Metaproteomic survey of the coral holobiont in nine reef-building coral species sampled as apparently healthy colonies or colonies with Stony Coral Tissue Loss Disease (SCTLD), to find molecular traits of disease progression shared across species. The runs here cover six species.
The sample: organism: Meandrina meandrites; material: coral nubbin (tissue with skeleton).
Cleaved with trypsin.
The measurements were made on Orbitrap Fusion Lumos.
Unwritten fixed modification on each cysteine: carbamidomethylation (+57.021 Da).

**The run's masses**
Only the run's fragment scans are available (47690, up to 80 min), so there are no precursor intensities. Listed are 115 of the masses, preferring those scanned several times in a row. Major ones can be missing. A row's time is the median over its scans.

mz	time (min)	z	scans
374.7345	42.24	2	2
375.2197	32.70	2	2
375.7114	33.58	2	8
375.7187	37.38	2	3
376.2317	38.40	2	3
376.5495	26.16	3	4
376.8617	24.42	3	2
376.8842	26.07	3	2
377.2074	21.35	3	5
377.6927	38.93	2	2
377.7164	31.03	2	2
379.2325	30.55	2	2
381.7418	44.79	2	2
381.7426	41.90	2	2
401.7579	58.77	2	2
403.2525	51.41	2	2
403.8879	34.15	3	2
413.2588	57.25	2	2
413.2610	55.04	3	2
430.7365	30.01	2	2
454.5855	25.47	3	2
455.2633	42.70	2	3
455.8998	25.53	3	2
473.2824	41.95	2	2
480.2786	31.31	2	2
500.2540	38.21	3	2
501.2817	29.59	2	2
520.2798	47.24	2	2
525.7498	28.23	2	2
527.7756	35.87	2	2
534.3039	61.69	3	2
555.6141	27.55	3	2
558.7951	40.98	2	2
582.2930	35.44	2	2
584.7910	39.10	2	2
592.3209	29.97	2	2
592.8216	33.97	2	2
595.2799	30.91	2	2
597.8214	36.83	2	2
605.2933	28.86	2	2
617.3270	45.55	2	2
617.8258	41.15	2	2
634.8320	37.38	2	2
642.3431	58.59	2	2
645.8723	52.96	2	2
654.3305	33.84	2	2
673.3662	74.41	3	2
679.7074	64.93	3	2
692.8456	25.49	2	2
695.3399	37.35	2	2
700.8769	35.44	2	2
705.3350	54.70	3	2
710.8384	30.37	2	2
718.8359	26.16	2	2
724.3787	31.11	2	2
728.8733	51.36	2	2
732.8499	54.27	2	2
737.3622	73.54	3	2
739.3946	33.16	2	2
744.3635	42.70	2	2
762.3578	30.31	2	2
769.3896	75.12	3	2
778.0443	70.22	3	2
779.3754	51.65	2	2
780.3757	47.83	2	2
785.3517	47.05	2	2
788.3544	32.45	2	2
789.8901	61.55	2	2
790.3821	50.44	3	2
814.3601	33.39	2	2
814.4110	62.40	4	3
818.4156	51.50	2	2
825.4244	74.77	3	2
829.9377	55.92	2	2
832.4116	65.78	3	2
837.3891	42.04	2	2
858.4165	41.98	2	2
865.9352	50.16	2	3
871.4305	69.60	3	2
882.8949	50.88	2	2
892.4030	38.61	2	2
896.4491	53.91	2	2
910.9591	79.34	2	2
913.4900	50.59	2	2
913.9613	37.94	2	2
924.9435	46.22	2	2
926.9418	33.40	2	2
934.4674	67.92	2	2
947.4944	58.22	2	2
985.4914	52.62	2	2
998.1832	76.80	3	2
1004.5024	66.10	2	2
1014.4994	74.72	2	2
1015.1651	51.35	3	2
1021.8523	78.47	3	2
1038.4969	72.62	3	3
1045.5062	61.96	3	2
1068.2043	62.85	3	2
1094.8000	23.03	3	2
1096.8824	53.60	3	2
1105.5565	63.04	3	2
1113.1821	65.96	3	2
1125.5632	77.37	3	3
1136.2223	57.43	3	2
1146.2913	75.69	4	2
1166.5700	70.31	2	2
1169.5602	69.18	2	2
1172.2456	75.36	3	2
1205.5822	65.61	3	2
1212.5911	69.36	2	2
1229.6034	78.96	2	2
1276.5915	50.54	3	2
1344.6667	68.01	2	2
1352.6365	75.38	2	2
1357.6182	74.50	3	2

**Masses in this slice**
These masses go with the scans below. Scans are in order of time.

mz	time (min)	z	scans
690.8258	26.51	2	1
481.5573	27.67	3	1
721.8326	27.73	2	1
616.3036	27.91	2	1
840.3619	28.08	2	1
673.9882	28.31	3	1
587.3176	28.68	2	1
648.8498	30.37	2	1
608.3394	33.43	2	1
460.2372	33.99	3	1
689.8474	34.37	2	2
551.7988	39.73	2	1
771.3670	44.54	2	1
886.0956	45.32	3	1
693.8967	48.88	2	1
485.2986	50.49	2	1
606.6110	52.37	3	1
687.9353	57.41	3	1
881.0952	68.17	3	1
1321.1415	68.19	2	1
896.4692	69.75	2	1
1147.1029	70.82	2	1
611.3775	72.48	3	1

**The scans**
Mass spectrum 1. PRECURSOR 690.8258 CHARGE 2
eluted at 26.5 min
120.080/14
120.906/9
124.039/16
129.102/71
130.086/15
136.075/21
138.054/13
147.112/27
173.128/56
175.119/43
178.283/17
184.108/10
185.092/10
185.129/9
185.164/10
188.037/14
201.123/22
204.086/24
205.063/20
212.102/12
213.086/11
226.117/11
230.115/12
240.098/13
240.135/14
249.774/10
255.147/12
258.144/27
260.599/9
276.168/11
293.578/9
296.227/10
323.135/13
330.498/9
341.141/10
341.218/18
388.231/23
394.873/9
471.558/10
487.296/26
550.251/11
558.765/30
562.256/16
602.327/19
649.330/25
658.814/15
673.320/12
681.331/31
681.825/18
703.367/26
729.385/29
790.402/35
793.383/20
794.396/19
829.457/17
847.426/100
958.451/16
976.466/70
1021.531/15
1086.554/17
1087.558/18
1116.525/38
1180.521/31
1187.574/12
Leading candidate: SIGM[Oxidation]EGSTDVAAAR
Estimated probability: 99%
Lower-ranked matches: none close
Fragment ions:
120.080/14 ?
120.906/9 ?
124.039/16 ?
129.102/71 ?
130.086/15 ?
136.075/21 ?
138.054/13 ?
147.112/27 ?
173.128/56 a2+
175.119/43 y1+
178.283/17 ?
184.108/10 ?
185.092/10 ?
185.129/9 ?
185.164/10 ?
188.037/14 ?
201.123/22 b2+
204.086/24 ?
205.063/20 internal GM[Oxidation]
212.102/12 ?
213.086/11 ?
226.117/11 ?
230.115/12 ?
240.098/13 ?
240.135/14 b3-H2O+
249.774/10 ?
255.147/12 ?
258.144/27 b3+
260.599/9 ?
276.168/11 ?
293.578/9 ?
296.227/10 ?
323.135/13 ?
330.498/9 ?
341.141/10 ?
341.218/18 ?
388.231/23 y4+
394.873/9 ?
471.558/10 ?
487.296/26 y5+
550.251/11 ?
558.765/30 ?
562.256/16 y11++
602.327/19 y6+
649.330/25 ?
658.814/15 ?
673.320/12 ?
681.331/31 ?
681.825/18 precursor-H2O++
703.367/26 y7+
729.385/29 ?
790.402/35 y8+
793.383/20 ?
794.396/19 ?
829.457/17 ?
847.426/100 y9+
958.451/16 y10-H2O+
976.466/70 y10+
1021.531/15 ?
1086.554/17 ?
1087.558/18 ?
1116.525/38 y12-CH4SO+
1180.521/31 y12+
1187.574/12 ?

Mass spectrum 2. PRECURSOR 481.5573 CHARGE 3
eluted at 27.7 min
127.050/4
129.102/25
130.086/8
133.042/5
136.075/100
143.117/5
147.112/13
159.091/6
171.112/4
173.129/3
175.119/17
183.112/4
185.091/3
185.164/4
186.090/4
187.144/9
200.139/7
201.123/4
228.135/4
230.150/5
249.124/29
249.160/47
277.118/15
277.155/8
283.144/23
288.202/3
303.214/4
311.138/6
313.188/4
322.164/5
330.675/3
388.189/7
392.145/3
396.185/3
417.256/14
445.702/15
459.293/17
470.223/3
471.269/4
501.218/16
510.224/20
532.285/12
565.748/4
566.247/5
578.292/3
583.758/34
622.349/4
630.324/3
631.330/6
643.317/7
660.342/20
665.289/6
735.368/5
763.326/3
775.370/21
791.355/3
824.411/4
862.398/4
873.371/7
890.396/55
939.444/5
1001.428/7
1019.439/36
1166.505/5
Leading candidate: LYFEDDQDNKR
Estimated probability: 99%
Lower-ranked matches: none close
Fragment ions:
127.050/4 ?
129.102/25 ?
130.086/8 ?
133.042/5 ?
136.075/100 imm(Y)
143.117/5 ?
147.112/13 ?
159.091/6 ?
171.112/4 ?
173.129/3 ?
175.119/17 y1+
183.112/4 ?
185.091/3 ?
185.164/4 ?
186.090/4 ?
187.144/9 ?
200.139/7 ?
201.123/4 ?
228.135/4 ?
230.150/5 ?
249.124/29 internal FE-CO
249.160/47 a2+
277.118/15 internal FE
277.155/8 b2+
283.144/23 internal YF-CO
288.202/3 ?
303.214/4 y2+
311.138/6 internal YF
313.188/4 ?
322.164/5 y5-NH3++
330.675/3 y5++
388.189/7 y6++
392.145/3 internal FED
396.185/3 ?
417.256/14 y3+
445.702/15 y7++
459.293/17 ?
470.223/3 ?
471.269/4 ?
501.218/16 y8-H2O++
510.224/20 y8++
532.285/12 y4+
565.748/4 ?
566.247/5 ?
578.292/3 ?
583.758/34 y9++
622.349/4 ?
630.324/3 ?
631.330/6 ?
643.317/7 y5-NH3+
660.342/20 y5+
665.289/6 y10++
735.368/5 ?
763.326/3 ?
775.370/21 y6+
791.355/3 ?
824.411/4 ?
862.398/4 ?
873.371/7 y7-NH3+
890.396/55 y7+
939.444/5 ?
1001.428/7 y8-H2O+
1019.439/36 y8+
1166.505/5 y9+

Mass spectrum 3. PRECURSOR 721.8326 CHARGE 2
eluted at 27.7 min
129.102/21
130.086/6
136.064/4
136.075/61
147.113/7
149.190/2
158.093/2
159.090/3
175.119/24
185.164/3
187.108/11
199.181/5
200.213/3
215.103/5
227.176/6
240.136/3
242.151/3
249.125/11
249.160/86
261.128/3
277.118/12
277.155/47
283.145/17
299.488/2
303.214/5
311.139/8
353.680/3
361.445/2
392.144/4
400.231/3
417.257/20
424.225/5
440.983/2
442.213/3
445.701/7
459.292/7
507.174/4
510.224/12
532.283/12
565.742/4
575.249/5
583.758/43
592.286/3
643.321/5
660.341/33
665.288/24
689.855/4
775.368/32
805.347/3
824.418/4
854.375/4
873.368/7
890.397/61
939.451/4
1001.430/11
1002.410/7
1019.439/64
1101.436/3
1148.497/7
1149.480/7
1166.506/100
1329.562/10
The same neutral mass as scan 2, at another charge and at about the same time. Recurring here: that scan's y6+, y7+, y7++, y8+, y8++, y9+, y9++ and y10++.
Leading candidate: LYFEDDQDNKR
Estimated probability: 99%
Lower-ranked matches: none close
Fragment ions:
129.102/21 ?
130.086/6 ?
136.064/4 ?
136.075/61 imm(Y)
147.113/7 ?
149.190/2 ?
158.093/2 y1-NH3+
159.090/3 ?
175.119/24 y1+
185.164/3 ?
187.108/11 ?
199.181/5 ?
200.213/3 ?
215.103/5 ?
227.176/6 ?
240.136/3 ?
242.151/3 ?
249.125/11 internal FE-CO
249.160/86 a2+
261.128/3 ?
277.118/12 internal FE
277.155/47 b2+
283.145/17 internal YF-CO
299.488/2 ?
303.214/5 y2+
311.139/8 internal YF
353.680/3 ?
361.445/2 ?
392.144/4 internal FED
400.231/3 y3-NH3+
417.257/20 y3+
424.225/5 b3+
440.983/2 ?
442.213/3 ?
445.701/7 y7++
459.292/7 ?
507.174/4 internal FEDD
510.224/12 y8++
532.283/12 y4+
565.742/4 ?
575.249/5 y9-NH3++
583.758/43 y9++
592.286/3 ?
643.321/5 y5-NH3+
660.341/33 y5+
665.288/24 y10++
689.855/4 ?
775.368/32 y6+
805.347/3 ?
824.418/4 ?
854.375/4 ?
873.368/7 y7-NH3+
890.397/61 y7+
939.451/4 ?
1001.430/11 y8-H2O+
1002.410/7 y8-NH3+
1019.439/64 y8+
1101.436/3 ?
1148.497/7 y9-H2O+
1149.480/7 y9-NH3+
1166.506/100 y9+
1329.562/10 y10+

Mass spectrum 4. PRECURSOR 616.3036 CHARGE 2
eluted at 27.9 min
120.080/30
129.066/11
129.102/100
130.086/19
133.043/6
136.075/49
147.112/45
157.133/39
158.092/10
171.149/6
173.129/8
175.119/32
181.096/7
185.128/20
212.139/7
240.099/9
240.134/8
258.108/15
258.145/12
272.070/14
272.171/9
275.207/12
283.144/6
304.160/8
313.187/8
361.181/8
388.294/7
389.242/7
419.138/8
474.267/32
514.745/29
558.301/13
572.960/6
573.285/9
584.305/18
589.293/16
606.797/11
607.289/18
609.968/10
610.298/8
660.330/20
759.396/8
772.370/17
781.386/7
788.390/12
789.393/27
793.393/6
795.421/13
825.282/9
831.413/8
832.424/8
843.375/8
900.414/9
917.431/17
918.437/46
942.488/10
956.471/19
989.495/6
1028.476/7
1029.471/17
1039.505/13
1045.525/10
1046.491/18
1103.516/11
Leading candidate: QCFYEDIKK isolated at M+1
Estimated probability: 90%
Lower-ranked matches: none close
Fragment ions:
120.080/30 imm(F)
129.066/11 ?
129.102/100 y1-H2O+
130.086/19 y1-NH3+
133.043/6 imm(C(cam))
136.075/49 imm(Y)
147.112/45 y1+
157.133/39 ?
158.092/10 ?
171.149/6 ?
173.129/8 ?
175.119/32 ?
181.096/7 ?
185.128/20 ?
212.139/7 ?
240.099/9 ?
240.134/8 ?
258.108/15 ?
258.145/12 ?
272.070/14 b2-NH3+
272.171/9 ?
275.207/12 y2+
283.144/6 ?
304.160/8 ?
313.187/8 ?
361.181/8 ?
388.294/7 y3+
389.242/7 ?
419.138/8 b3-NH3+
474.267/32 ?
514.745/29 ?
558.301/13 ?
572.960/6 ?
573.285/9 ?
584.305/18 ?
589.293/16 ?
606.797/11 ?
607.289/18 ?
609.968/10 ?
610.298/8 ?
660.330/20 ?
759.396/8 ?
772.370/17 ?
781.386/7 ?
788.390/12 ?
789.393/27 ?
793.393/6 ?
795.421/13 y6+
825.282/9 b6-H2O+
831.413/8 ?
832.424/8 ?
843.375/8 ?
900.414/9 ?
917.431/17 ?
918.437/46 ?
942.488/10 y7+
956.471/19 ?
989.495/6 ?
1028.476/7 ?
1029.471/17 ?
1039.505/13 ?
1045.525/10 ?
1046.491/18 ?
1103.516/11 ?

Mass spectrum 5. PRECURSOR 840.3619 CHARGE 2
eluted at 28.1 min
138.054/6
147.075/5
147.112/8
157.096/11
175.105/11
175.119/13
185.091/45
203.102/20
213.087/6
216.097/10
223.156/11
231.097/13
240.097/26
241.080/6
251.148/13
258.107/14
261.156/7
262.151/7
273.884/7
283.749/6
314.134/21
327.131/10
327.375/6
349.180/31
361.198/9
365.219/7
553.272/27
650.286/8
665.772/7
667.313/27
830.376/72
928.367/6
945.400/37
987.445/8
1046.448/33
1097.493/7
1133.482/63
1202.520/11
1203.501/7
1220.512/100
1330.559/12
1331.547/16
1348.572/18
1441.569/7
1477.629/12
Leading candidate: TTEQSSTN[Deamidated]YNGFSSR
Estimated probability: 99%
Lower-ranked matches: none close
Fragment ions:
138.054/6 ?
147.075/5 ?
147.112/8 ?
157.096/11 ?
175.105/11 a2+
175.119/13 y1+
185.091/45 b2-H2O+
203.102/20 b2+
213.087/6 internal TE-H2O
216.097/10 internal QS
223.156/11 ?
231.097/13 internal TE
240.097/26 internal EQ-H2O
241.080/6 ?
251.148/13 ?
258.107/14 internal EQ
261.156/7 ?
262.151/7 y2+
273.884/7 ?
283.749/6 ?
314.134/21 b3-H2O+
327.131/10 ?
327.375/6 ?
349.180/31 y3+
361.198/9 ?
365.219/7 ?
553.272/27 y5+
650.286/8 y6-NH3+
665.772/7 ?
667.313/27 y6+
830.376/72 y7+
928.367/6 y8-NH3+
945.400/37 y8+
987.445/8 ?
1046.448/33 y9+
1097.493/7 ?
1133.482/63 y10+
1202.520/11 ?
1203.501/7 ?
1220.512/100 y11+
1330.559/12 y12-H2O+
1331.547/16 ?
1348.572/18 y12+
1441.569/7 ?
1477.629/12 ?

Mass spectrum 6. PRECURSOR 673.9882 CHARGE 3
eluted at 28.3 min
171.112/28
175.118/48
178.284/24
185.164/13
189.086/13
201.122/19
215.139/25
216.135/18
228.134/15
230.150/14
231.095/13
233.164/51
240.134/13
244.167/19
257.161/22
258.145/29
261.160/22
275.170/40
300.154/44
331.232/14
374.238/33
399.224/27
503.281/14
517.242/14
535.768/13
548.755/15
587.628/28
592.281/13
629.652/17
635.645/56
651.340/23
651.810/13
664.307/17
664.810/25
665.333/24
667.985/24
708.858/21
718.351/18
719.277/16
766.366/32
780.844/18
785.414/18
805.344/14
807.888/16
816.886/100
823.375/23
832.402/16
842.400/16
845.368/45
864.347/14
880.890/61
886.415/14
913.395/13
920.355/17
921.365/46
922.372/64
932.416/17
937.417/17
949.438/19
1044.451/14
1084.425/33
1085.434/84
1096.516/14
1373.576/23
Leading candidate: DGSKTDDEAVQREEEAIK
Estimated probability: 99%
Lower-ranked matches: none close
Fragment ions:
171.112/28 ?
175.118/48 ?
178.284/24 ?
185.164/13 ?
189.086/13 ?
201.122/19 ?
215.139/25 ?
216.135/18 ?
228.134/15 ?
230.150/14 ?
231.095/13 ?
233.164/51 ?
240.134/13 ?
244.167/19 ?
257.161/22 ?
258.145/29 ?
261.160/22 ?
275.170/40 ?
300.154/44 internal EAV
331.232/14 y3+
374.238/33 ?
399.224/27 ?
503.281/14 ?
517.242/14 ?
535.768/13 ?
548.755/15 ?
587.628/28 y15+++
592.281/13 ?
629.652/17 ?
635.645/56 y17+++
651.340/23 y11++
651.810/13 b12++
664.307/17 ?
664.810/25 ?
665.333/24 ?
667.985/24 precursor-H2O+++
708.858/21 y12++
718.351/18 y6+
719.277/16 b7+
766.366/32 y13++
780.844/18 b14++
785.414/18 ?
805.344/14 ?
807.888/16 y14-H2O++
816.886/100 y14++
823.375/23 ?
832.402/16 ?
842.400/16 ?
845.368/45 b15++
864.347/14 ?
880.890/61 b16++
886.415/14 ?
913.395/13 ?
920.355/17 ?
921.365/46 ?
922.372/64 ?
932.416/17 ?
937.417/17 b17++
949.438/19 ?
1044.451/14 ?
1084.425/33 ?
1085.434/84 ?
1096.516/14 ?
1373.576/23 ?

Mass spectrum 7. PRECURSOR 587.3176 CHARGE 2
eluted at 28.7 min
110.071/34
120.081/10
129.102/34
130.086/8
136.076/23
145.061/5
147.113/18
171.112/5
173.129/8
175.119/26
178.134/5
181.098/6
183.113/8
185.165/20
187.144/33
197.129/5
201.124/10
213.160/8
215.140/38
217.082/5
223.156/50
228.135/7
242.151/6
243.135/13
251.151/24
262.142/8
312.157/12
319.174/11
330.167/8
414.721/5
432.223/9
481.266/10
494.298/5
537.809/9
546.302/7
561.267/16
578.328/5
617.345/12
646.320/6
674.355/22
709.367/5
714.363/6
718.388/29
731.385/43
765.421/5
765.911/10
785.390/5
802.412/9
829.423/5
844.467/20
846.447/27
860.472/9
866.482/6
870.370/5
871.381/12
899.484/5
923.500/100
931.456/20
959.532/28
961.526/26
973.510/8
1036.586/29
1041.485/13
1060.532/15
Leading candidate: LSELGQQVGSR
Estimated probability: 99%
Lower-ranked matches: none close
Fragment ions:
110.071/34 ?
120.081/10 ?
129.102/34 ?
130.086/8 ?
136.076/23 ?
145.061/5 ?
147.113/18 ?
171.112/5 ?
173.129/8 a2+
175.119/26 y1+
178.134/5 ?
181.098/6 ?
183.113/8 b2-H2O+
185.165/20 ?
187.144/33 ?
197.129/5 ?
201.124/10 b2+
213.160/8 ?
215.140/38 ?
217.082/5 ?
223.156/50 ?
228.135/7 ?
242.151/6 ?
243.135/13 ?
251.151/24 ?
262.142/8 ?
312.157/12 b3-H2O+
319.174/11 y3+
330.167/8 b3+
414.721/5 ?
432.223/9 ?
481.266/10 ?
494.298/5 ?
537.809/9 ?
546.302/7 y5+
561.267/16 ?
578.328/5 ?
617.345/12 ?
646.320/6 ?
674.355/22 y6+
709.367/5 ?
714.363/6 y7-NH3+
718.388/29 ?
731.385/43 y7+
765.421/5 ?
765.911/10 ?
785.390/5 ?
802.412/9 ?
829.423/5 ?
844.467/20 y8+
846.447/27 ?
860.472/9 ?
866.482/6 ?
870.370/5 ?
871.381/12 ?
899.484/5 ?
923.500/100 ?
931.456/20 ?
959.532/28 ?
961.526/26 ?
973.510/8 y9+
1036.586/29 ?
1041.485/13 ?
1060.532/15 y10+

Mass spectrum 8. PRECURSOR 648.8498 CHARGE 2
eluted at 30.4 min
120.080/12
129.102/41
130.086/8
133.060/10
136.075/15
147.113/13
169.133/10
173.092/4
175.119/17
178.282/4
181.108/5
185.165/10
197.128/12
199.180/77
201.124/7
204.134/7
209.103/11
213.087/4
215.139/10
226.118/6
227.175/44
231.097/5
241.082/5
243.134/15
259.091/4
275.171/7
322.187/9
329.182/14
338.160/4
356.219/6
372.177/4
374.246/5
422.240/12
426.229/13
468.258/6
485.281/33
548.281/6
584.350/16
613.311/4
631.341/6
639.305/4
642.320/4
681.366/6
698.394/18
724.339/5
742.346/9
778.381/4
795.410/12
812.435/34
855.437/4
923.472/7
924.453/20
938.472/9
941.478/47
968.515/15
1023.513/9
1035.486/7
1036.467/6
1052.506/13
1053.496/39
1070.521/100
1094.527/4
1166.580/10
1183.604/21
Leading candidate: ILEENNVRPVN
Estimated probability: 99%
Lower-ranked matches: none close
Fragment ions:
120.080/12 ?
129.102/41 ?
130.086/8 ?
133.060/10 y1+
136.075/15 ?
147.113/13 ?
169.133/10 internal PV-CO
173.092/4 ?
175.119/17 ?
178.282/4 ?
181.108/5 ?
185.165/10 ?
197.128/12 internal PV
199.180/77 a2+
201.124/7 ?
204.134/7 ?
209.103/11 ?
213.087/4 ?
215.139/10 internal LE-CO
226.118/6 ?
227.175/44 b2+
231.097/5 internal EE-CO
241.082/5 internal EE-H2O
243.134/15 internal LE
259.091/4 internal EE
275.171/7 ?
322.187/9 ?
329.182/14 y3+
338.160/4 ?
356.219/6 b3+
372.177/4 internal LEE
374.246/5 ?
422.240/12 ?
426.229/13 ?
468.258/6 y4-NH3+
485.281/33 y4+
548.281/6 ?
584.350/16 y5+
613.311/4 ?
631.341/6 ?
639.305/4 ?
642.320/4 ?
681.366/6 y6-NH3+
698.394/18 y6+
724.339/5 ?
742.346/9 ?
778.381/4 ?
795.410/12 y7-NH3+
812.435/34 y7+
855.437/4 ?
923.472/7 y8-H2O+
924.453/20 y8-NH3+
938.472/9 ?
941.478/47 y8+
968.515/15 b8+
1023.513/9 ?
1035.486/7 ?
1036.467/6 ?
1052.506/13 y9-H2O+
1053.496/39 y9-NH3+
1070.521/100 y9+
1094.527/4 ?
1166.580/10 y10-NH3+
1183.604/21 y10+

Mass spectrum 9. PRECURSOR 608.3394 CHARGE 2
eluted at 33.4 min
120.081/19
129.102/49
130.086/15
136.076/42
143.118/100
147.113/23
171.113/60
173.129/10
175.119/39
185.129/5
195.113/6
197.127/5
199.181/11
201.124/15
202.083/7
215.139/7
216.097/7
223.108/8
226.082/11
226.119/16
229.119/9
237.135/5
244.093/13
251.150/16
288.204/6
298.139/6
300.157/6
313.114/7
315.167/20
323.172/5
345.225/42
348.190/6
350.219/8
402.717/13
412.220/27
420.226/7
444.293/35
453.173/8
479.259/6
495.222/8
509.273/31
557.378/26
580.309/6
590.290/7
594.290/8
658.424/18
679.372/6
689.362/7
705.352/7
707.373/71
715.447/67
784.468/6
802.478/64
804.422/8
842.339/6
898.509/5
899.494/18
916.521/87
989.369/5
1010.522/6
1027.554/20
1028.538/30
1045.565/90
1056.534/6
Leading candidate: AVENSGTIVGIR
Estimated probability: 99%
Lower-ranked matches: none close
Fragment ions:
120.081/19 ?
129.102/49 ?
130.086/15 ?
136.076/42 ?
143.118/100 a2+
147.113/23 ?
171.113/60 b2+
173.129/10 ?
175.119/39 y1+
185.129/5 ?
195.113/6 ?
197.127/5 internal TI-H2O
199.181/11 ?
201.124/15 internal VE-CO
202.083/7 internal NS
215.139/7 internal TI
216.097/7 internal EN-CO
223.108/8 ?
226.082/11 internal EN-H2O
226.119/16 ?
229.119/9 internal VE
237.135/5 ?
244.093/13 internal EN
251.150/16 ?
288.204/6 y2+
298.139/6 ?
300.157/6 b3+
313.114/7 ?
315.167/20 ?
323.172/5 ?
345.225/42 y3+
348.190/6 ?
350.219/8 ?
402.717/13 ?
412.220/27 ?
420.226/7 ?
444.293/35 y4+
453.173/8 ?
479.259/6 ?
495.222/8 ?
509.273/31 ?
557.378/26 y5+
580.309/6 ?
590.290/7 ?
594.290/8 ?
658.424/18 y6+
679.372/6 ?
689.362/7 ?
705.352/7 ?
707.373/71 ?
715.447/67 y7+
784.468/6 y8-H2O+
802.478/64 y8+
804.422/8 ?
842.339/6 ?
898.509/5 y9-H2O+
899.494/18 y9-NH3+
916.521/87 y9+
989.369/5 ?
1010.522/6 ?
1027.554/20 y10-H2O+
1028.538/30 y10-NH3+
1045.565/90 y10+
1056.534/6 ?

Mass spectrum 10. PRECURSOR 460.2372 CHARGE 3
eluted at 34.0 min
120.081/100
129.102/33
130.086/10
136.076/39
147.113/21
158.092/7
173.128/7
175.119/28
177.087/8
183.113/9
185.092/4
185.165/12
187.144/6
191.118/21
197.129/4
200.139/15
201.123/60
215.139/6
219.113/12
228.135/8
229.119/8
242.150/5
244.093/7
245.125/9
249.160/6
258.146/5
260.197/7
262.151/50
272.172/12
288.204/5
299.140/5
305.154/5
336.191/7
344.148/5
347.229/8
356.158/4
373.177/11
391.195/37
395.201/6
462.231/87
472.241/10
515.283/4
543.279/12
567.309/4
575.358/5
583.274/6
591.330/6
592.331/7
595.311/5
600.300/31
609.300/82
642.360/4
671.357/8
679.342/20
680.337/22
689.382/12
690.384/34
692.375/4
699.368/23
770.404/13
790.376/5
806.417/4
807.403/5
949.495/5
Leading candidate: NLKEDVAFAESR
Estimated probability: 99%
Lower-ranked matches: none close
Fragment ions:
120.081/100 imm(F)
129.102/33 ?
130.086/10 ?
136.076/39 ?
147.113/21 ?
158.092/7 y1-NH3+
173.128/7 ?
175.119/28 y1+
177.087/8 ?
183.113/9 ?
185.092/4 ?
185.165/12 ?
187.144/6 ?
191.118/21 internal AF-CO
197.129/4 ?
200.139/15 a2+
201.123/60 ?
215.139/6 ?
219.113/12 internal AF
228.135/8 b2+
229.119/8 ?
242.150/5 ?
244.093/7 ?
245.125/9 y2-NH3+
249.160/6 ?
258.146/5 internal KE
260.197/7 ?
262.151/50 y2+
272.172/12 ?
288.204/5 ?
299.140/5 ?
305.154/5 y5++
336.191/7 ?
344.148/5 internal EDV
347.229/8 ?
356.158/4 ?
373.177/11 ?
391.195/37 y3+
395.201/6 ?
462.231/87 y4+
472.241/10 internal KEDV
515.283/4 ?
543.279/12 ?
567.309/4 ?
575.358/5 ?
583.274/6 b5-NH3+
591.330/6 ?
592.331/7 ?
595.311/5 ?
600.300/31 b5+
609.300/82 y5+
642.360/4 ?
671.357/8 ?
679.342/20 ?
680.337/22 y6+
689.382/12 ?
690.384/34 ?
692.375/4 ?
699.368/23 b6+
770.404/13 b7+
790.376/5 ?
806.417/4 ?
807.403/5 ?
949.495/5 ?

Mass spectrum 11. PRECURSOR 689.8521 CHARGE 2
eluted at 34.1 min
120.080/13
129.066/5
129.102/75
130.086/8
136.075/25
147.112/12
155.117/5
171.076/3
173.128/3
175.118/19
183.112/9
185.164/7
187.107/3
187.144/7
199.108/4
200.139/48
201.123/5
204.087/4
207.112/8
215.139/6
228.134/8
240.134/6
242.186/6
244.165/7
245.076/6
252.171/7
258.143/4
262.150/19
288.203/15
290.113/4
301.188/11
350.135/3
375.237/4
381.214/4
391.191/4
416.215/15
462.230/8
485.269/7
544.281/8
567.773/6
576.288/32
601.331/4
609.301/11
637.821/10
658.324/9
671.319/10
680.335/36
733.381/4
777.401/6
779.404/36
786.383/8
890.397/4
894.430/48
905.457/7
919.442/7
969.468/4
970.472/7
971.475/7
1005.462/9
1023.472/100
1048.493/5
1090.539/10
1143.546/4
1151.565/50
The same neutral mass as scan 10, in a different charge state and at about the same time. Recurring here: that scan's b2+, y1+, y2+, y3+, y4+, y5+ and y6+.
Leading candidate: NLKEDVAFAESR
Estimated probability: 99%
Lower-ranked matches: none close
Fragment ions:
120.080/13 imm(F)
129.066/5 ?
129.102/75 ?
130.086/8 ?
136.075/25 ?
147.112/12 ?
155.117/5 ?
171.076/3 ?
173.128/3 ?
175.118/19 y1+
183.112/9 ?
185.164/7 ?
187.107/3 ?
187.144/7 ?
199.108/4 ?
200.139/48 a2+
201.123/5 ?
204.087/4 ?
207.112/8 ?
215.139/6 ?
228.134/8 b2+
240.134/6 internal KE-H2O
242.186/6 internal LK
244.165/7 ?
245.076/6 internal ED
252.171/7 ?
258.143/4 internal KE
262.150/19 y2+
288.203/15 ?
290.113/4 ?
301.188/11 ?
350.135/3 ?
375.237/4 ?
381.214/4 ?
391.191/4 y3+
416.215/15 ?
462.230/8 y4+
485.269/7 b4+
544.281/8 ?
567.773/6 y10-NH3++
576.288/32 y10++
601.331/4 ?
609.301/11 y5+
637.821/10 ?
658.324/9 ?
671.319/10 ?
680.335/36 y6+
733.381/4 ?
777.401/6 ?
779.404/36 y7+
786.383/8 ?
890.397/4 ?
894.430/48 y8+
905.457/7 ?
919.442/7 ?
969.468/4 ?
970.472/7 ?
971.475/7 b9-NH3+
1005.462/9 y9-H2O+
1023.472/100 y9+
1048.493/5 ?
1090.539/10 ?
1143.546/4 ?
1151.565/50 y10+

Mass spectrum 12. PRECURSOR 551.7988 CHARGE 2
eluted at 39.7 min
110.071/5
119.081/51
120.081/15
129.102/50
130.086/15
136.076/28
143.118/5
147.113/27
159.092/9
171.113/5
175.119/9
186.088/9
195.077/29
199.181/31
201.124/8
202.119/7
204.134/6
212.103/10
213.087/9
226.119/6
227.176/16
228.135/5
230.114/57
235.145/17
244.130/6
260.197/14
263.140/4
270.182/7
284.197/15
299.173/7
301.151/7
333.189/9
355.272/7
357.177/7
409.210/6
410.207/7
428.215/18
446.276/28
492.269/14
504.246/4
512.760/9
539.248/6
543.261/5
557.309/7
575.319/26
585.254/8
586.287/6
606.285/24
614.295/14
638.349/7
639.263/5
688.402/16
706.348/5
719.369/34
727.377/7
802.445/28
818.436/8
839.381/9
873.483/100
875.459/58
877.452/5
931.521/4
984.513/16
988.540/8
Leading candidate: TQANIEWLK
Estimated probability: 99%
Lower-ranked matches: none close
Fragment ions:
110.071/5 ?
119.081/51 ?
120.081/15 ?
129.102/50 y1-H2O+
130.086/15 y1-NH3+
136.076/28 ?
143.118/5 ?
147.113/27 y1+
159.092/9 imm(W)
171.113/5 ?
175.119/9 ?
186.088/9 ?
195.077/29 ?
199.181/31 ?
201.124/8 ?
202.119/7 a2+
204.134/6 ?
212.103/10 b2-H2O+
213.087/9 b2-NH3+
226.119/6 ?
227.176/16 ?
228.135/5 ?
230.114/57 b2+
235.145/17 ?
244.130/6 ?
260.197/14 y2+
263.140/4 ?
270.182/7 ?
284.197/15 ?
299.173/7 internal ANI
301.151/7 b3+
333.189/9 ?
355.272/7 ?
357.177/7 internal NIE
409.210/6 ?
410.207/7 ?
428.215/18 internal ANIE
446.276/28 y3+
492.269/14 y8-H2O++
504.246/4 ?
512.760/9 ?
539.248/6 ?
543.261/5 ?
557.309/7 y4-H2O+
575.319/26 y4+
585.254/8 ?
586.287/6 ?
606.285/24 ?
614.295/14 ?
638.349/7 ?
639.263/5 ?
688.402/16 y5+
706.348/5 ?
719.369/34 ?
727.377/7 ?
802.445/28 y6+
818.436/8 ?
839.381/9 ?
873.483/100 y7+
875.459/58 ?
877.452/5 ?
931.521/4 ?
984.513/16 y8-NH3+
988.540/8 ?

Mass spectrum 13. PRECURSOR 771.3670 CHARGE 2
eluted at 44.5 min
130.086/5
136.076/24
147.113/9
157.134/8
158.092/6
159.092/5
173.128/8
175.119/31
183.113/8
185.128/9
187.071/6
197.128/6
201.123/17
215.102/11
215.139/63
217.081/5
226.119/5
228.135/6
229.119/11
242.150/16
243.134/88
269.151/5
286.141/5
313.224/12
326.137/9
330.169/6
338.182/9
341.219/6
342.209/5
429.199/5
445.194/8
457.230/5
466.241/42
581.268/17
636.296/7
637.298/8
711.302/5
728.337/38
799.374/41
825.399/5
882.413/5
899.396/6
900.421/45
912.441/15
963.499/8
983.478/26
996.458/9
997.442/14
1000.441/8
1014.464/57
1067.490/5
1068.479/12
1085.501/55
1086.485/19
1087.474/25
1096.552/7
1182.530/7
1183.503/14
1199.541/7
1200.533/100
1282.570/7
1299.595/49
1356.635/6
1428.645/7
Leading candidate: LEVDANTAFDQYR
Estimated probability: 99%
Lower-ranked matches: none close
Fragment ions:
130.086/5 ?
136.076/24 imm(Y)
147.113/9 ?
157.134/8 ?
158.092/6 y1-NH3+
159.092/5 ?
173.128/8 ?
175.119/31 y1+
183.113/8 ?
185.128/9 ?
187.071/6 internal DA
197.128/6 ?
201.123/17 internal EV-CO
215.102/11 internal VD
215.139/63 a2+
217.081/5 ?
226.119/5 ?
228.135/6 ?
229.119/11 internal EV
242.150/16 ?
243.134/88 b2+
269.151/5 ?
286.141/5 internal VDA
313.224/12 ?
326.137/9 ?
330.169/6 ?
338.182/9 y2+
341.219/6 ?
342.209/5 ?
429.199/5 ?
445.194/8 ?
457.230/5 b4+
466.241/42 y3+
581.268/17 y4+
636.296/7 ?
637.298/8 ?
711.302/5 ?
728.337/38 y5+
799.374/41 y6+
825.399/5 ?
882.413/5 y7-H2O+
899.396/6 ?
900.421/45 y7+
912.441/15 ?
963.499/8 ?
983.478/26 ?
996.458/9 y8-H2O+
997.442/14 y8-NH3+
1000.441/8 ?
1014.464/57 y8+
1067.490/5 y9-H2O+
1068.479/12 y9-NH3+
1085.501/55 y9+
1086.485/19 ?
1087.474/25 ?
1096.552/7 ?
1182.530/7 ?
1183.503/14 y10-NH3+
1199.541/7 ?
1200.533/100 y10+
1282.570/7 y11-NH3+
1299.595/49 y11+
1356.635/6 ?
1428.645/7 y12+

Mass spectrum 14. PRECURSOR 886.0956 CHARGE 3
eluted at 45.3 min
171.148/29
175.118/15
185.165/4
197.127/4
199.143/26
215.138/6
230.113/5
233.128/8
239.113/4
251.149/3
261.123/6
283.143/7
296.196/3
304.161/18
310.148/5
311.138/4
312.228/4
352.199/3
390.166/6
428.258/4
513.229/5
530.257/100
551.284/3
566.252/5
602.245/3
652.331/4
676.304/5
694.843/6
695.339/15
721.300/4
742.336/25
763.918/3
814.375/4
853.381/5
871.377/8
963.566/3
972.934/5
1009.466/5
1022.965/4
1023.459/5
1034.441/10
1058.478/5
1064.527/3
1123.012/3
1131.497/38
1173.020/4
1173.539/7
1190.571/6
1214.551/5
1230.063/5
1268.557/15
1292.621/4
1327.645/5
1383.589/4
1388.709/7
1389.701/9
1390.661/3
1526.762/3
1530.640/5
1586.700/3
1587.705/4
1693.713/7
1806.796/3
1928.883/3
Leading candidate: VVLTQATHLYFDHPYEPDPEER
Estimated probability: 99%
Lower-ranked matches: none close
Fragment ions:
171.148/29 a2+
175.118/15 y1+
185.165/4 ?
197.127/4 internal LT-H2O
199.143/26 b2+
215.138/6 internal LT
230.113/5 internal TQ
233.128/8 internal PY-CO
239.113/4 internal TH
251.149/3 internal HL
261.123/6 internal PY
283.143/7 internal YF-CO
296.196/3 ?
304.161/18 y2+
310.148/5 ?
311.138/4 internal YF
312.228/4 b3+
352.199/3 internal THL
390.166/6 internal PYE
428.258/4 ?
513.229/5 y4-NH3+
530.257/100 y4+
551.284/3 ?
566.252/5 y9++
602.245/3 internal PYEPD
652.331/4 ?
676.304/5 ?
694.843/6 ?
695.339/15 ?
721.300/4 ?
742.336/25 y6+
763.918/3 ?
814.375/4 ?
853.381/5 y7-H2O+
871.377/8 y7+
963.566/3 b9+
972.934/5 ?
1009.466/5 ?
1022.965/4 y16++
1023.459/5 y16++ isotope
1034.441/10 y8+
1058.478/5 y17++
1064.527/3 ?
1123.012/3 ?
1131.497/38 y9+
1173.020/4 y19++
1173.539/7 ?
1190.571/6 ?
1214.551/5 ?
1230.063/5 ?
1268.557/15 y10+
1292.621/4 ?
1327.645/5 ?
1383.589/4 y11+
1388.709/7 b12+
1389.701/9 ?
1390.661/3 ?
1526.762/3 ?
1530.640/5 y12+
1586.700/3 ?
1587.705/4 ?
1693.713/7 y13+
1806.796/3 y14+
1928.883/3 ?

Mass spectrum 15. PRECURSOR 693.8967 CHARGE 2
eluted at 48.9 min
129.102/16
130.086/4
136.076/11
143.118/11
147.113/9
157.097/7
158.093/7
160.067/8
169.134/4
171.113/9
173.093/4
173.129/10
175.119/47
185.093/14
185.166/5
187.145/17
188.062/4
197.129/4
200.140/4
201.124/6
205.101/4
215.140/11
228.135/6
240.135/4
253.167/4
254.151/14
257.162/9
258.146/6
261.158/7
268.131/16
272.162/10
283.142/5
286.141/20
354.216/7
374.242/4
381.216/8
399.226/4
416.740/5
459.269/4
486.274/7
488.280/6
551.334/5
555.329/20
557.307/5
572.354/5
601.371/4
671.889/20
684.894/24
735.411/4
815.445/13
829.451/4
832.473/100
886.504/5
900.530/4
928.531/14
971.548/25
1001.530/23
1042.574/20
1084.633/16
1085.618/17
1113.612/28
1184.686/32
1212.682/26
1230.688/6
Leading candidate: [Acetyl]-AATLRPYLNAVR
Estimated probability: 99%
Lower-ranked matches: none close
Fragment ions:
129.102/16 ?
130.086/4 ?
136.076/11 imm(Y)
143.118/11 internal AV-CO
147.113/9 ?
157.097/7 a2+
158.093/7 y1-NH3+
160.067/8 ?
169.134/4 ?
171.113/9 internal AV
173.093/4 internal AT
173.129/10 ?
175.119/47 y1+
185.093/14 b2+
185.166/5 ?
187.145/17 internal TL-CO
188.062/4 ?
197.129/4 internal TL-H2O
200.140/4 internal LN-CO
201.124/6 ?
205.101/4 ?
215.140/11 internal TL
228.135/6 internal LN
240.135/4 ?
253.167/4 ?
254.151/14 ?
257.162/9 y2-NH3+
258.146/6 a3+
261.158/7 ?
268.131/16 b3-H2O+
272.162/10 ?
283.142/5 ?
286.141/20 b3+
354.216/7 ?
374.242/4 ?
381.216/8 b4-H2O+
399.226/4 b4+
416.740/5 y7++
459.269/4 y4+
486.274/7 y8-NH3++
488.280/6 ?
551.334/5 y9++
555.329/20 b5+
557.307/5 b10++
572.354/5 y5+
601.371/4 ?
671.889/20 ?
684.894/24 precursor-H2O++
735.411/4 ?
815.445/13 b7+
829.451/4 ?
832.473/100 y7+
886.504/5 ?
900.530/4 a8+
928.531/14 b8+
971.548/25 y8-NH3+
1001.530/23 ?
1042.574/20 b9+
1084.633/16 y9-NH3+
1085.618/17 a10+
1113.612/28 b10+
1184.686/32 y10-H2O+
1212.682/26 b11+
1230.688/6 ?

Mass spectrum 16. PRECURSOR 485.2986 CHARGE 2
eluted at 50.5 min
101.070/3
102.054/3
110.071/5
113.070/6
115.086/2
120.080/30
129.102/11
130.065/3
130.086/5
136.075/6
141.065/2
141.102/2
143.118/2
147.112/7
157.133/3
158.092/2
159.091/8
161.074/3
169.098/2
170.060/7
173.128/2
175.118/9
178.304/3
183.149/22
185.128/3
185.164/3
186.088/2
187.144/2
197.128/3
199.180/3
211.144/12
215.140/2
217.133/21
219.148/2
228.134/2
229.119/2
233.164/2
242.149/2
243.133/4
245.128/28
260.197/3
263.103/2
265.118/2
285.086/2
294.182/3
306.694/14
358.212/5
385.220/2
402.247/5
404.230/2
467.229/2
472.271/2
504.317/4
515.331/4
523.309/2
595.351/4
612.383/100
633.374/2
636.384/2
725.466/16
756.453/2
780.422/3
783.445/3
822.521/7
Leading candidate: FPIPLINR
Estimated probability: 99%
Lower-ranked matches: none close
Fragment ions:
101.070/3 ?
102.054/3 ?
110.071/5 ?
113.070/6 ?
115.086/2 ?
120.080/30 imm(F)
129.102/11 ?
130.065/3 ?
130.086/5 ?
136.075/6 ?
141.065/2 ?
141.102/2 ?
143.118/2 ?
147.112/7 ?
157.133/3 ?
158.092/2 y1-NH3+
159.091/8 ?
161.074/3 ?
169.098/2 ?
170.060/7 ?
173.128/2 ?
175.118/9 y1+
178.304/3 ?
183.149/22 internal PI-CO
185.128/3 ?
185.164/3 ?
186.088/2 ?
187.144/2 ?
197.128/3 ?
199.180/3 ?
211.144/12 internal PI
215.140/2 ?
217.133/21 a2+
219.148/2 ?
228.134/2 internal IN
229.119/2 ?
233.164/2 ?
242.149/2 ?
243.133/4 ?
245.128/28 b2+
260.197/3 ?
263.103/2 ?
265.118/2 ?
285.086/2 ?
294.182/3 ?
306.694/14 y5++
358.212/5 b3+
385.220/2 y3-NH3+
402.247/5 y3+
404.230/2 ?
467.229/2 ?
472.271/2 ?
504.317/4 ?
515.331/4 y4+
523.309/2 ?
595.351/4 y5-NH3+
612.383/100 y5+
633.374/2 ?
636.384/2 ?
725.466/16 y6+
756.453/2 ?
780.422/3 ?
783.445/3 ?
822.521/7 y7+

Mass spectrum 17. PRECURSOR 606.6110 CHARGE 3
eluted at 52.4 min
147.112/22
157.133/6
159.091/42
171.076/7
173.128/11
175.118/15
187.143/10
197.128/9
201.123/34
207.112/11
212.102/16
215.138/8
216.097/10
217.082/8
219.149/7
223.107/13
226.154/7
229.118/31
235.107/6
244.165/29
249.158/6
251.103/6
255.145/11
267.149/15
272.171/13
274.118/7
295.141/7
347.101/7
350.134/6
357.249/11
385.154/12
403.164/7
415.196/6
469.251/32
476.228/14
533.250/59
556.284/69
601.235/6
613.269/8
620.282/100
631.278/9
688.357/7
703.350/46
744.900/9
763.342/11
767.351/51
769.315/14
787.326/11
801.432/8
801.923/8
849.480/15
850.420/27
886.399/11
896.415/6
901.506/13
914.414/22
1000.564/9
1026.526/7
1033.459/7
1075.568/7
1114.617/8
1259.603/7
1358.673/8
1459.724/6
Leading candidate: unassigned

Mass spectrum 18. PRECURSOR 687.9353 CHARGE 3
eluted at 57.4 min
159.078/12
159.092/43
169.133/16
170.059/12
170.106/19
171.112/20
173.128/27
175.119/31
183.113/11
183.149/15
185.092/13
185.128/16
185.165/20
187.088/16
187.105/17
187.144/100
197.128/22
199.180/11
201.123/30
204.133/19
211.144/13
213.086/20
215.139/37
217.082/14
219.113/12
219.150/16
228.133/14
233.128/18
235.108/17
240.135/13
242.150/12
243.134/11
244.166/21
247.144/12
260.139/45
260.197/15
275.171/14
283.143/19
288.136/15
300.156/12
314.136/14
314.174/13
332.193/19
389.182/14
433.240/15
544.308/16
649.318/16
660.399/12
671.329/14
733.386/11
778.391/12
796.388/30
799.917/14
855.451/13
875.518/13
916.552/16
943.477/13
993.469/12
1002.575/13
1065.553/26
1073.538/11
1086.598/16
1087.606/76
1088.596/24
Leading candidate: none found

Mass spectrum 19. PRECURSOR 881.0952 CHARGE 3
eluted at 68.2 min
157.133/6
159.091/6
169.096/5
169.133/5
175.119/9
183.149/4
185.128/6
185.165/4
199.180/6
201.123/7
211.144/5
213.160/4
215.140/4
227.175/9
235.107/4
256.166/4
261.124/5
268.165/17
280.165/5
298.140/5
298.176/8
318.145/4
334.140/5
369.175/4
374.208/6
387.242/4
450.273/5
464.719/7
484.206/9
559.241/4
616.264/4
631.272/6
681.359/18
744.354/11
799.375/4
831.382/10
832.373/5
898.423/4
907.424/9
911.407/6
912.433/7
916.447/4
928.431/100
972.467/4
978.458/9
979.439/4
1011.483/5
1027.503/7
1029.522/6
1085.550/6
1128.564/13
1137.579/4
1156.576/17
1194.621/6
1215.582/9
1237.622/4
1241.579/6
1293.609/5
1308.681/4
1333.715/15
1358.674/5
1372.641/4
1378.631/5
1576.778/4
Leading candidate: VSVPAEADFLYAYSTVPGYYSWR
Estimated probability: 90%
Lower-ranked matches: none close
Fragment ions:
157.133/6 ?
159.091/6 imm(W)
169.096/5 b2-H2O+
169.133/5 ?
175.119/9 y1+
183.149/4 ?
185.128/6 ?
185.165/4 ?
199.180/6 ?
201.123/7 internal TV
211.144/5 ?
213.160/4 ?
215.140/4 ?
227.175/9 ?
235.107/4 internal YA
256.166/4 ?
261.124/5 ?
268.165/17 b3-H2O+
280.165/5 internal TVP-H2O
298.140/5 internal PAE
298.176/8 internal TVP
318.145/4 internal PGY
334.140/5 internal ADF
369.175/4 internal PAEA
374.208/6 ?
387.242/4 ?
450.273/5 ?
464.719/7 y7++
484.206/9 internal PAEAD
559.241/4 ?
616.264/4 ?
631.272/6 internal PAEADF
681.359/18 ?
744.354/11 ?
799.375/4 ?
831.382/10 y6+
832.373/5 ?
898.423/4 b9-H2O+
907.424/9 ?
911.407/6 y7-NH3+
912.433/7 ?
916.447/4 b9+
928.431/100 y7+
972.467/4 ?
978.458/9 ?
979.439/4 ?
1011.483/5 ?
1027.503/7 y8+
1029.522/6 b10+
1085.550/6 ?
1128.564/13 y9+
1137.579/4 ?
1156.576/17 ?
1194.621/6 ?
1215.582/9 y10+
1237.622/4 ?
1241.579/6 ?
1293.609/5 ?
1308.681/4 ?
1333.715/15 ?
1358.674/5 ?
1372.641/4 ?
1378.631/5 y11+
1576.778/4 ?

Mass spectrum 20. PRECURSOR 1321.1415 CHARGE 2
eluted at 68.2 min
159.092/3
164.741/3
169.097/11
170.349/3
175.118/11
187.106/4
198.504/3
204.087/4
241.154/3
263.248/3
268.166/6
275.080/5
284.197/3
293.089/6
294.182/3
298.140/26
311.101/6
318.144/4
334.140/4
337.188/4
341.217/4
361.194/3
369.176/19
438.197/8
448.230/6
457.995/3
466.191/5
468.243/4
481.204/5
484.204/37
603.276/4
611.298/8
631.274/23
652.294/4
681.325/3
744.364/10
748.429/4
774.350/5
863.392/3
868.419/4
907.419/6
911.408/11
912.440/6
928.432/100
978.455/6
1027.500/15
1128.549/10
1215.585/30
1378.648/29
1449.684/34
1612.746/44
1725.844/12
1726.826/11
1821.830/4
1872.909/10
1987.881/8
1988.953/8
The same neutral mass as scan 19, at another charge and at about the same time. The peaks in common include scan 19's y1+, y7+, y8+, y9+, y10+ and y11+.
Leading candidate: VSVPAEADFLYAYSTVPGYYSWR
Estimated probability: 99%
Lower-ranked matches: none close
Fragment ions:
159.092/3 imm(W)
164.741/3 ?
169.097/11 b2-H2O+
170.349/3 ?
175.118/11 y1+
187.106/4 b2+
198.504/3 ?
204.087/4 ?
241.154/3 ?
263.248/3 ?
268.166/6 b3-H2O+
275.080/5 ?
284.197/3 ?
293.089/6 ?
294.182/3 ?
298.140/26 internal PAE
311.101/6 ?
318.144/4 internal PGY
334.140/4 internal ADF
337.188/4 ?
341.217/4 ?
361.194/3 y2+
369.176/19 internal PAEA
438.197/8 ?
448.230/6 y3+
457.995/3 ?
466.191/5 ?
468.243/4 ?
481.204/5 ?
484.204/37 internal PAEAD
603.276/4 ?
611.298/8 y4+
631.274/23 internal PAEADF
652.294/4 ?
681.325/3 y11-NH3++
744.364/10 ?
748.429/4 ?
774.350/5 y5+
863.392/3 ?
868.419/4 ?
907.419/6 ?
911.408/11 y7-NH3+
912.440/6 ?
928.432/100 y7+
978.455/6 ?
1027.500/15 y8+
1128.549/10 y9+
1215.585/30 y10+
1378.648/29 y11+
1449.684/34 y12+
1612.746/44 y13+
1725.844/12 y14+
1726.826/11 ?
1821.830/4 ?
1872.909/10 y15+
1987.881/8 ?
1988.953/8 ?

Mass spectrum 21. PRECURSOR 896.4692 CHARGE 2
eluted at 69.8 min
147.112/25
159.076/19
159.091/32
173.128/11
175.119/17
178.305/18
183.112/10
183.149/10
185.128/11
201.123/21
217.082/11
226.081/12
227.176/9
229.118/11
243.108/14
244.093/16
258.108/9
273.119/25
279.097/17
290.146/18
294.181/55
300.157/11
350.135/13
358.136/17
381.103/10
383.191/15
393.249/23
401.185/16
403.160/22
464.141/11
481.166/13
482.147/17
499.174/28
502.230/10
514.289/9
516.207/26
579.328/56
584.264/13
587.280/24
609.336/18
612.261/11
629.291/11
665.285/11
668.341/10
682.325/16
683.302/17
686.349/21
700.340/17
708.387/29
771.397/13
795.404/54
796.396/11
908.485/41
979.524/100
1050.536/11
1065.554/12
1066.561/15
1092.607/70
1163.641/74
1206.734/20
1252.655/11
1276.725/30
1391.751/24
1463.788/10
Leading candidate: no reliable match

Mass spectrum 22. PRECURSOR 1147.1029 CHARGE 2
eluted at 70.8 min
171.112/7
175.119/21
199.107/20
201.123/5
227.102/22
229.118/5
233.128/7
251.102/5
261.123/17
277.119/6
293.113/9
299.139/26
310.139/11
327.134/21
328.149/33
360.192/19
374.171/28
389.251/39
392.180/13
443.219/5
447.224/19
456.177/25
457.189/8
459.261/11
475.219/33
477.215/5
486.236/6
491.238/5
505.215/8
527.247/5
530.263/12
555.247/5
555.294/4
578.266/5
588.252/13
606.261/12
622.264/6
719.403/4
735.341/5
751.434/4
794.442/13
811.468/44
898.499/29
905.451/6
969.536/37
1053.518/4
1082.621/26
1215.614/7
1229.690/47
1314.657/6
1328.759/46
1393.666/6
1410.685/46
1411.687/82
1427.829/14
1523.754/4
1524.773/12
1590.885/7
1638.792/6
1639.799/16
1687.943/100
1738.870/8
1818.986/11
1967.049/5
Leading candidate: no peptide assigned

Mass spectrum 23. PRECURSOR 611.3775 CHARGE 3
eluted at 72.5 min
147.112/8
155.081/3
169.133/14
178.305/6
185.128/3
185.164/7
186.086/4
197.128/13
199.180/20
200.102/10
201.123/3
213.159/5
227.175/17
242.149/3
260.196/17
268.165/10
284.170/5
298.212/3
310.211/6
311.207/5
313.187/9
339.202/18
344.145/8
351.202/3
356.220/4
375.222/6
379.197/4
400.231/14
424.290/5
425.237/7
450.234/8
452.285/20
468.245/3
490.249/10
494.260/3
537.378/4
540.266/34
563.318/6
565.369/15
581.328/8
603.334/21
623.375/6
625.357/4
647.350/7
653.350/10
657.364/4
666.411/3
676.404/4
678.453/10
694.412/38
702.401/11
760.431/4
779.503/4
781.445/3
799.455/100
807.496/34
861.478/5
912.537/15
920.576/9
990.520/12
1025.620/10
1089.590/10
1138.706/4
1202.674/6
Leading candidate: ILEPGLAILLPVIDDIK
Estimated probability: 99%
Lower-ranked matches: none close
Fragment ions:
147.112/8 y1+
155.081/3 internal PG
169.133/14 internal PV-CO
178.305/6 ?
185.128/3 internal LA
185.164/7 internal VI-CO
186.086/4 ?
197.128/13 internal PV
199.180/20 a2+
200.102/10 ?
201.123/3 ?
213.159/5 internal VI
227.175/17 b2+
242.149/3 internal GLA
260.196/17 y2+
268.165/10 internal PGL
284.170/5 ?
298.212/3 internal LAI
310.211/6 internal LPV
311.207/5 ?
313.187/9 ?
339.202/18 internal PGLA
344.145/8 internal IDD
351.202/3 ?
356.220/4 b3+
375.222/6 y3+
379.197/4 ?
400.231/14 y7++
424.290/5 ?
425.237/7 internal PVID
450.234/8 ?
452.285/20 internal PGLAI
468.245/3 ?
490.249/10 y4+
494.260/3 ?
537.378/4 ?
540.266/34 internal PVIDD
563.318/6 ?
565.369/15 internal PGLAIL
581.328/8 ?
603.334/21 y5+
623.375/6 b6+
625.357/4 ?
647.350/7 ?
653.350/10 internal PVIDDI
657.364/4 ?
666.411/3 ?
676.404/4 b7-H2O+
678.453/10 ?
694.412/38 b7+
702.401/11 y6+
760.431/4 ?
779.503/4 a8+
781.445/3 y7-H2O+
799.455/100 y7+
807.496/34 b8+
861.478/5 ?
912.537/15 y8+
920.576/9 b9+
990.520/12 ?
1025.620/10 y9+
1089.590/10 ?
1138.706/4 y10+
1202.674/6 ?

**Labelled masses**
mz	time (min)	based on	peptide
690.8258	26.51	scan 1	SIGM[Oxidation]EGSTDVAAAR
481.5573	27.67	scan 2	LYFEDDQDNKR
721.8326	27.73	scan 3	LYFEDDQDNKR
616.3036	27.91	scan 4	QCFYEDIKK isolated at M+1
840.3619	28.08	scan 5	TTEQSSTN[Deamidated]YNGFSSR
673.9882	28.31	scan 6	DGSKTDDEAVQREEEAIK
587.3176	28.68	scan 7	LSELGQQVGSR
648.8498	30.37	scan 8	ILEENNVRPVN
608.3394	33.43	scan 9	AVENSGTIVGIR
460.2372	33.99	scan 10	NLKEDVAFAESR
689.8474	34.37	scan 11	NLKEDVAFAESR
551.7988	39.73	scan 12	TQANIEWLK
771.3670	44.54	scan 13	LEVDANTAFDQYR
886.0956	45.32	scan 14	VVLTQATHLYFDHPYEPDPEER
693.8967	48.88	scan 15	[Acetyl]-AATLRPYLNAVR
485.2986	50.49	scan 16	FPIPLINR
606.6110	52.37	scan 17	no label
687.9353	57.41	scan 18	no label
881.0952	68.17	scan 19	VSVPAEADFLYAYSTVPGYYSWR
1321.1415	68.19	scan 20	VSVPAEADFLYAYSTVPGYYSWR
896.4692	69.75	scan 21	no label
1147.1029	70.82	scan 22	no label
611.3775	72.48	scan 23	ILEPGLAILLPVIDDIK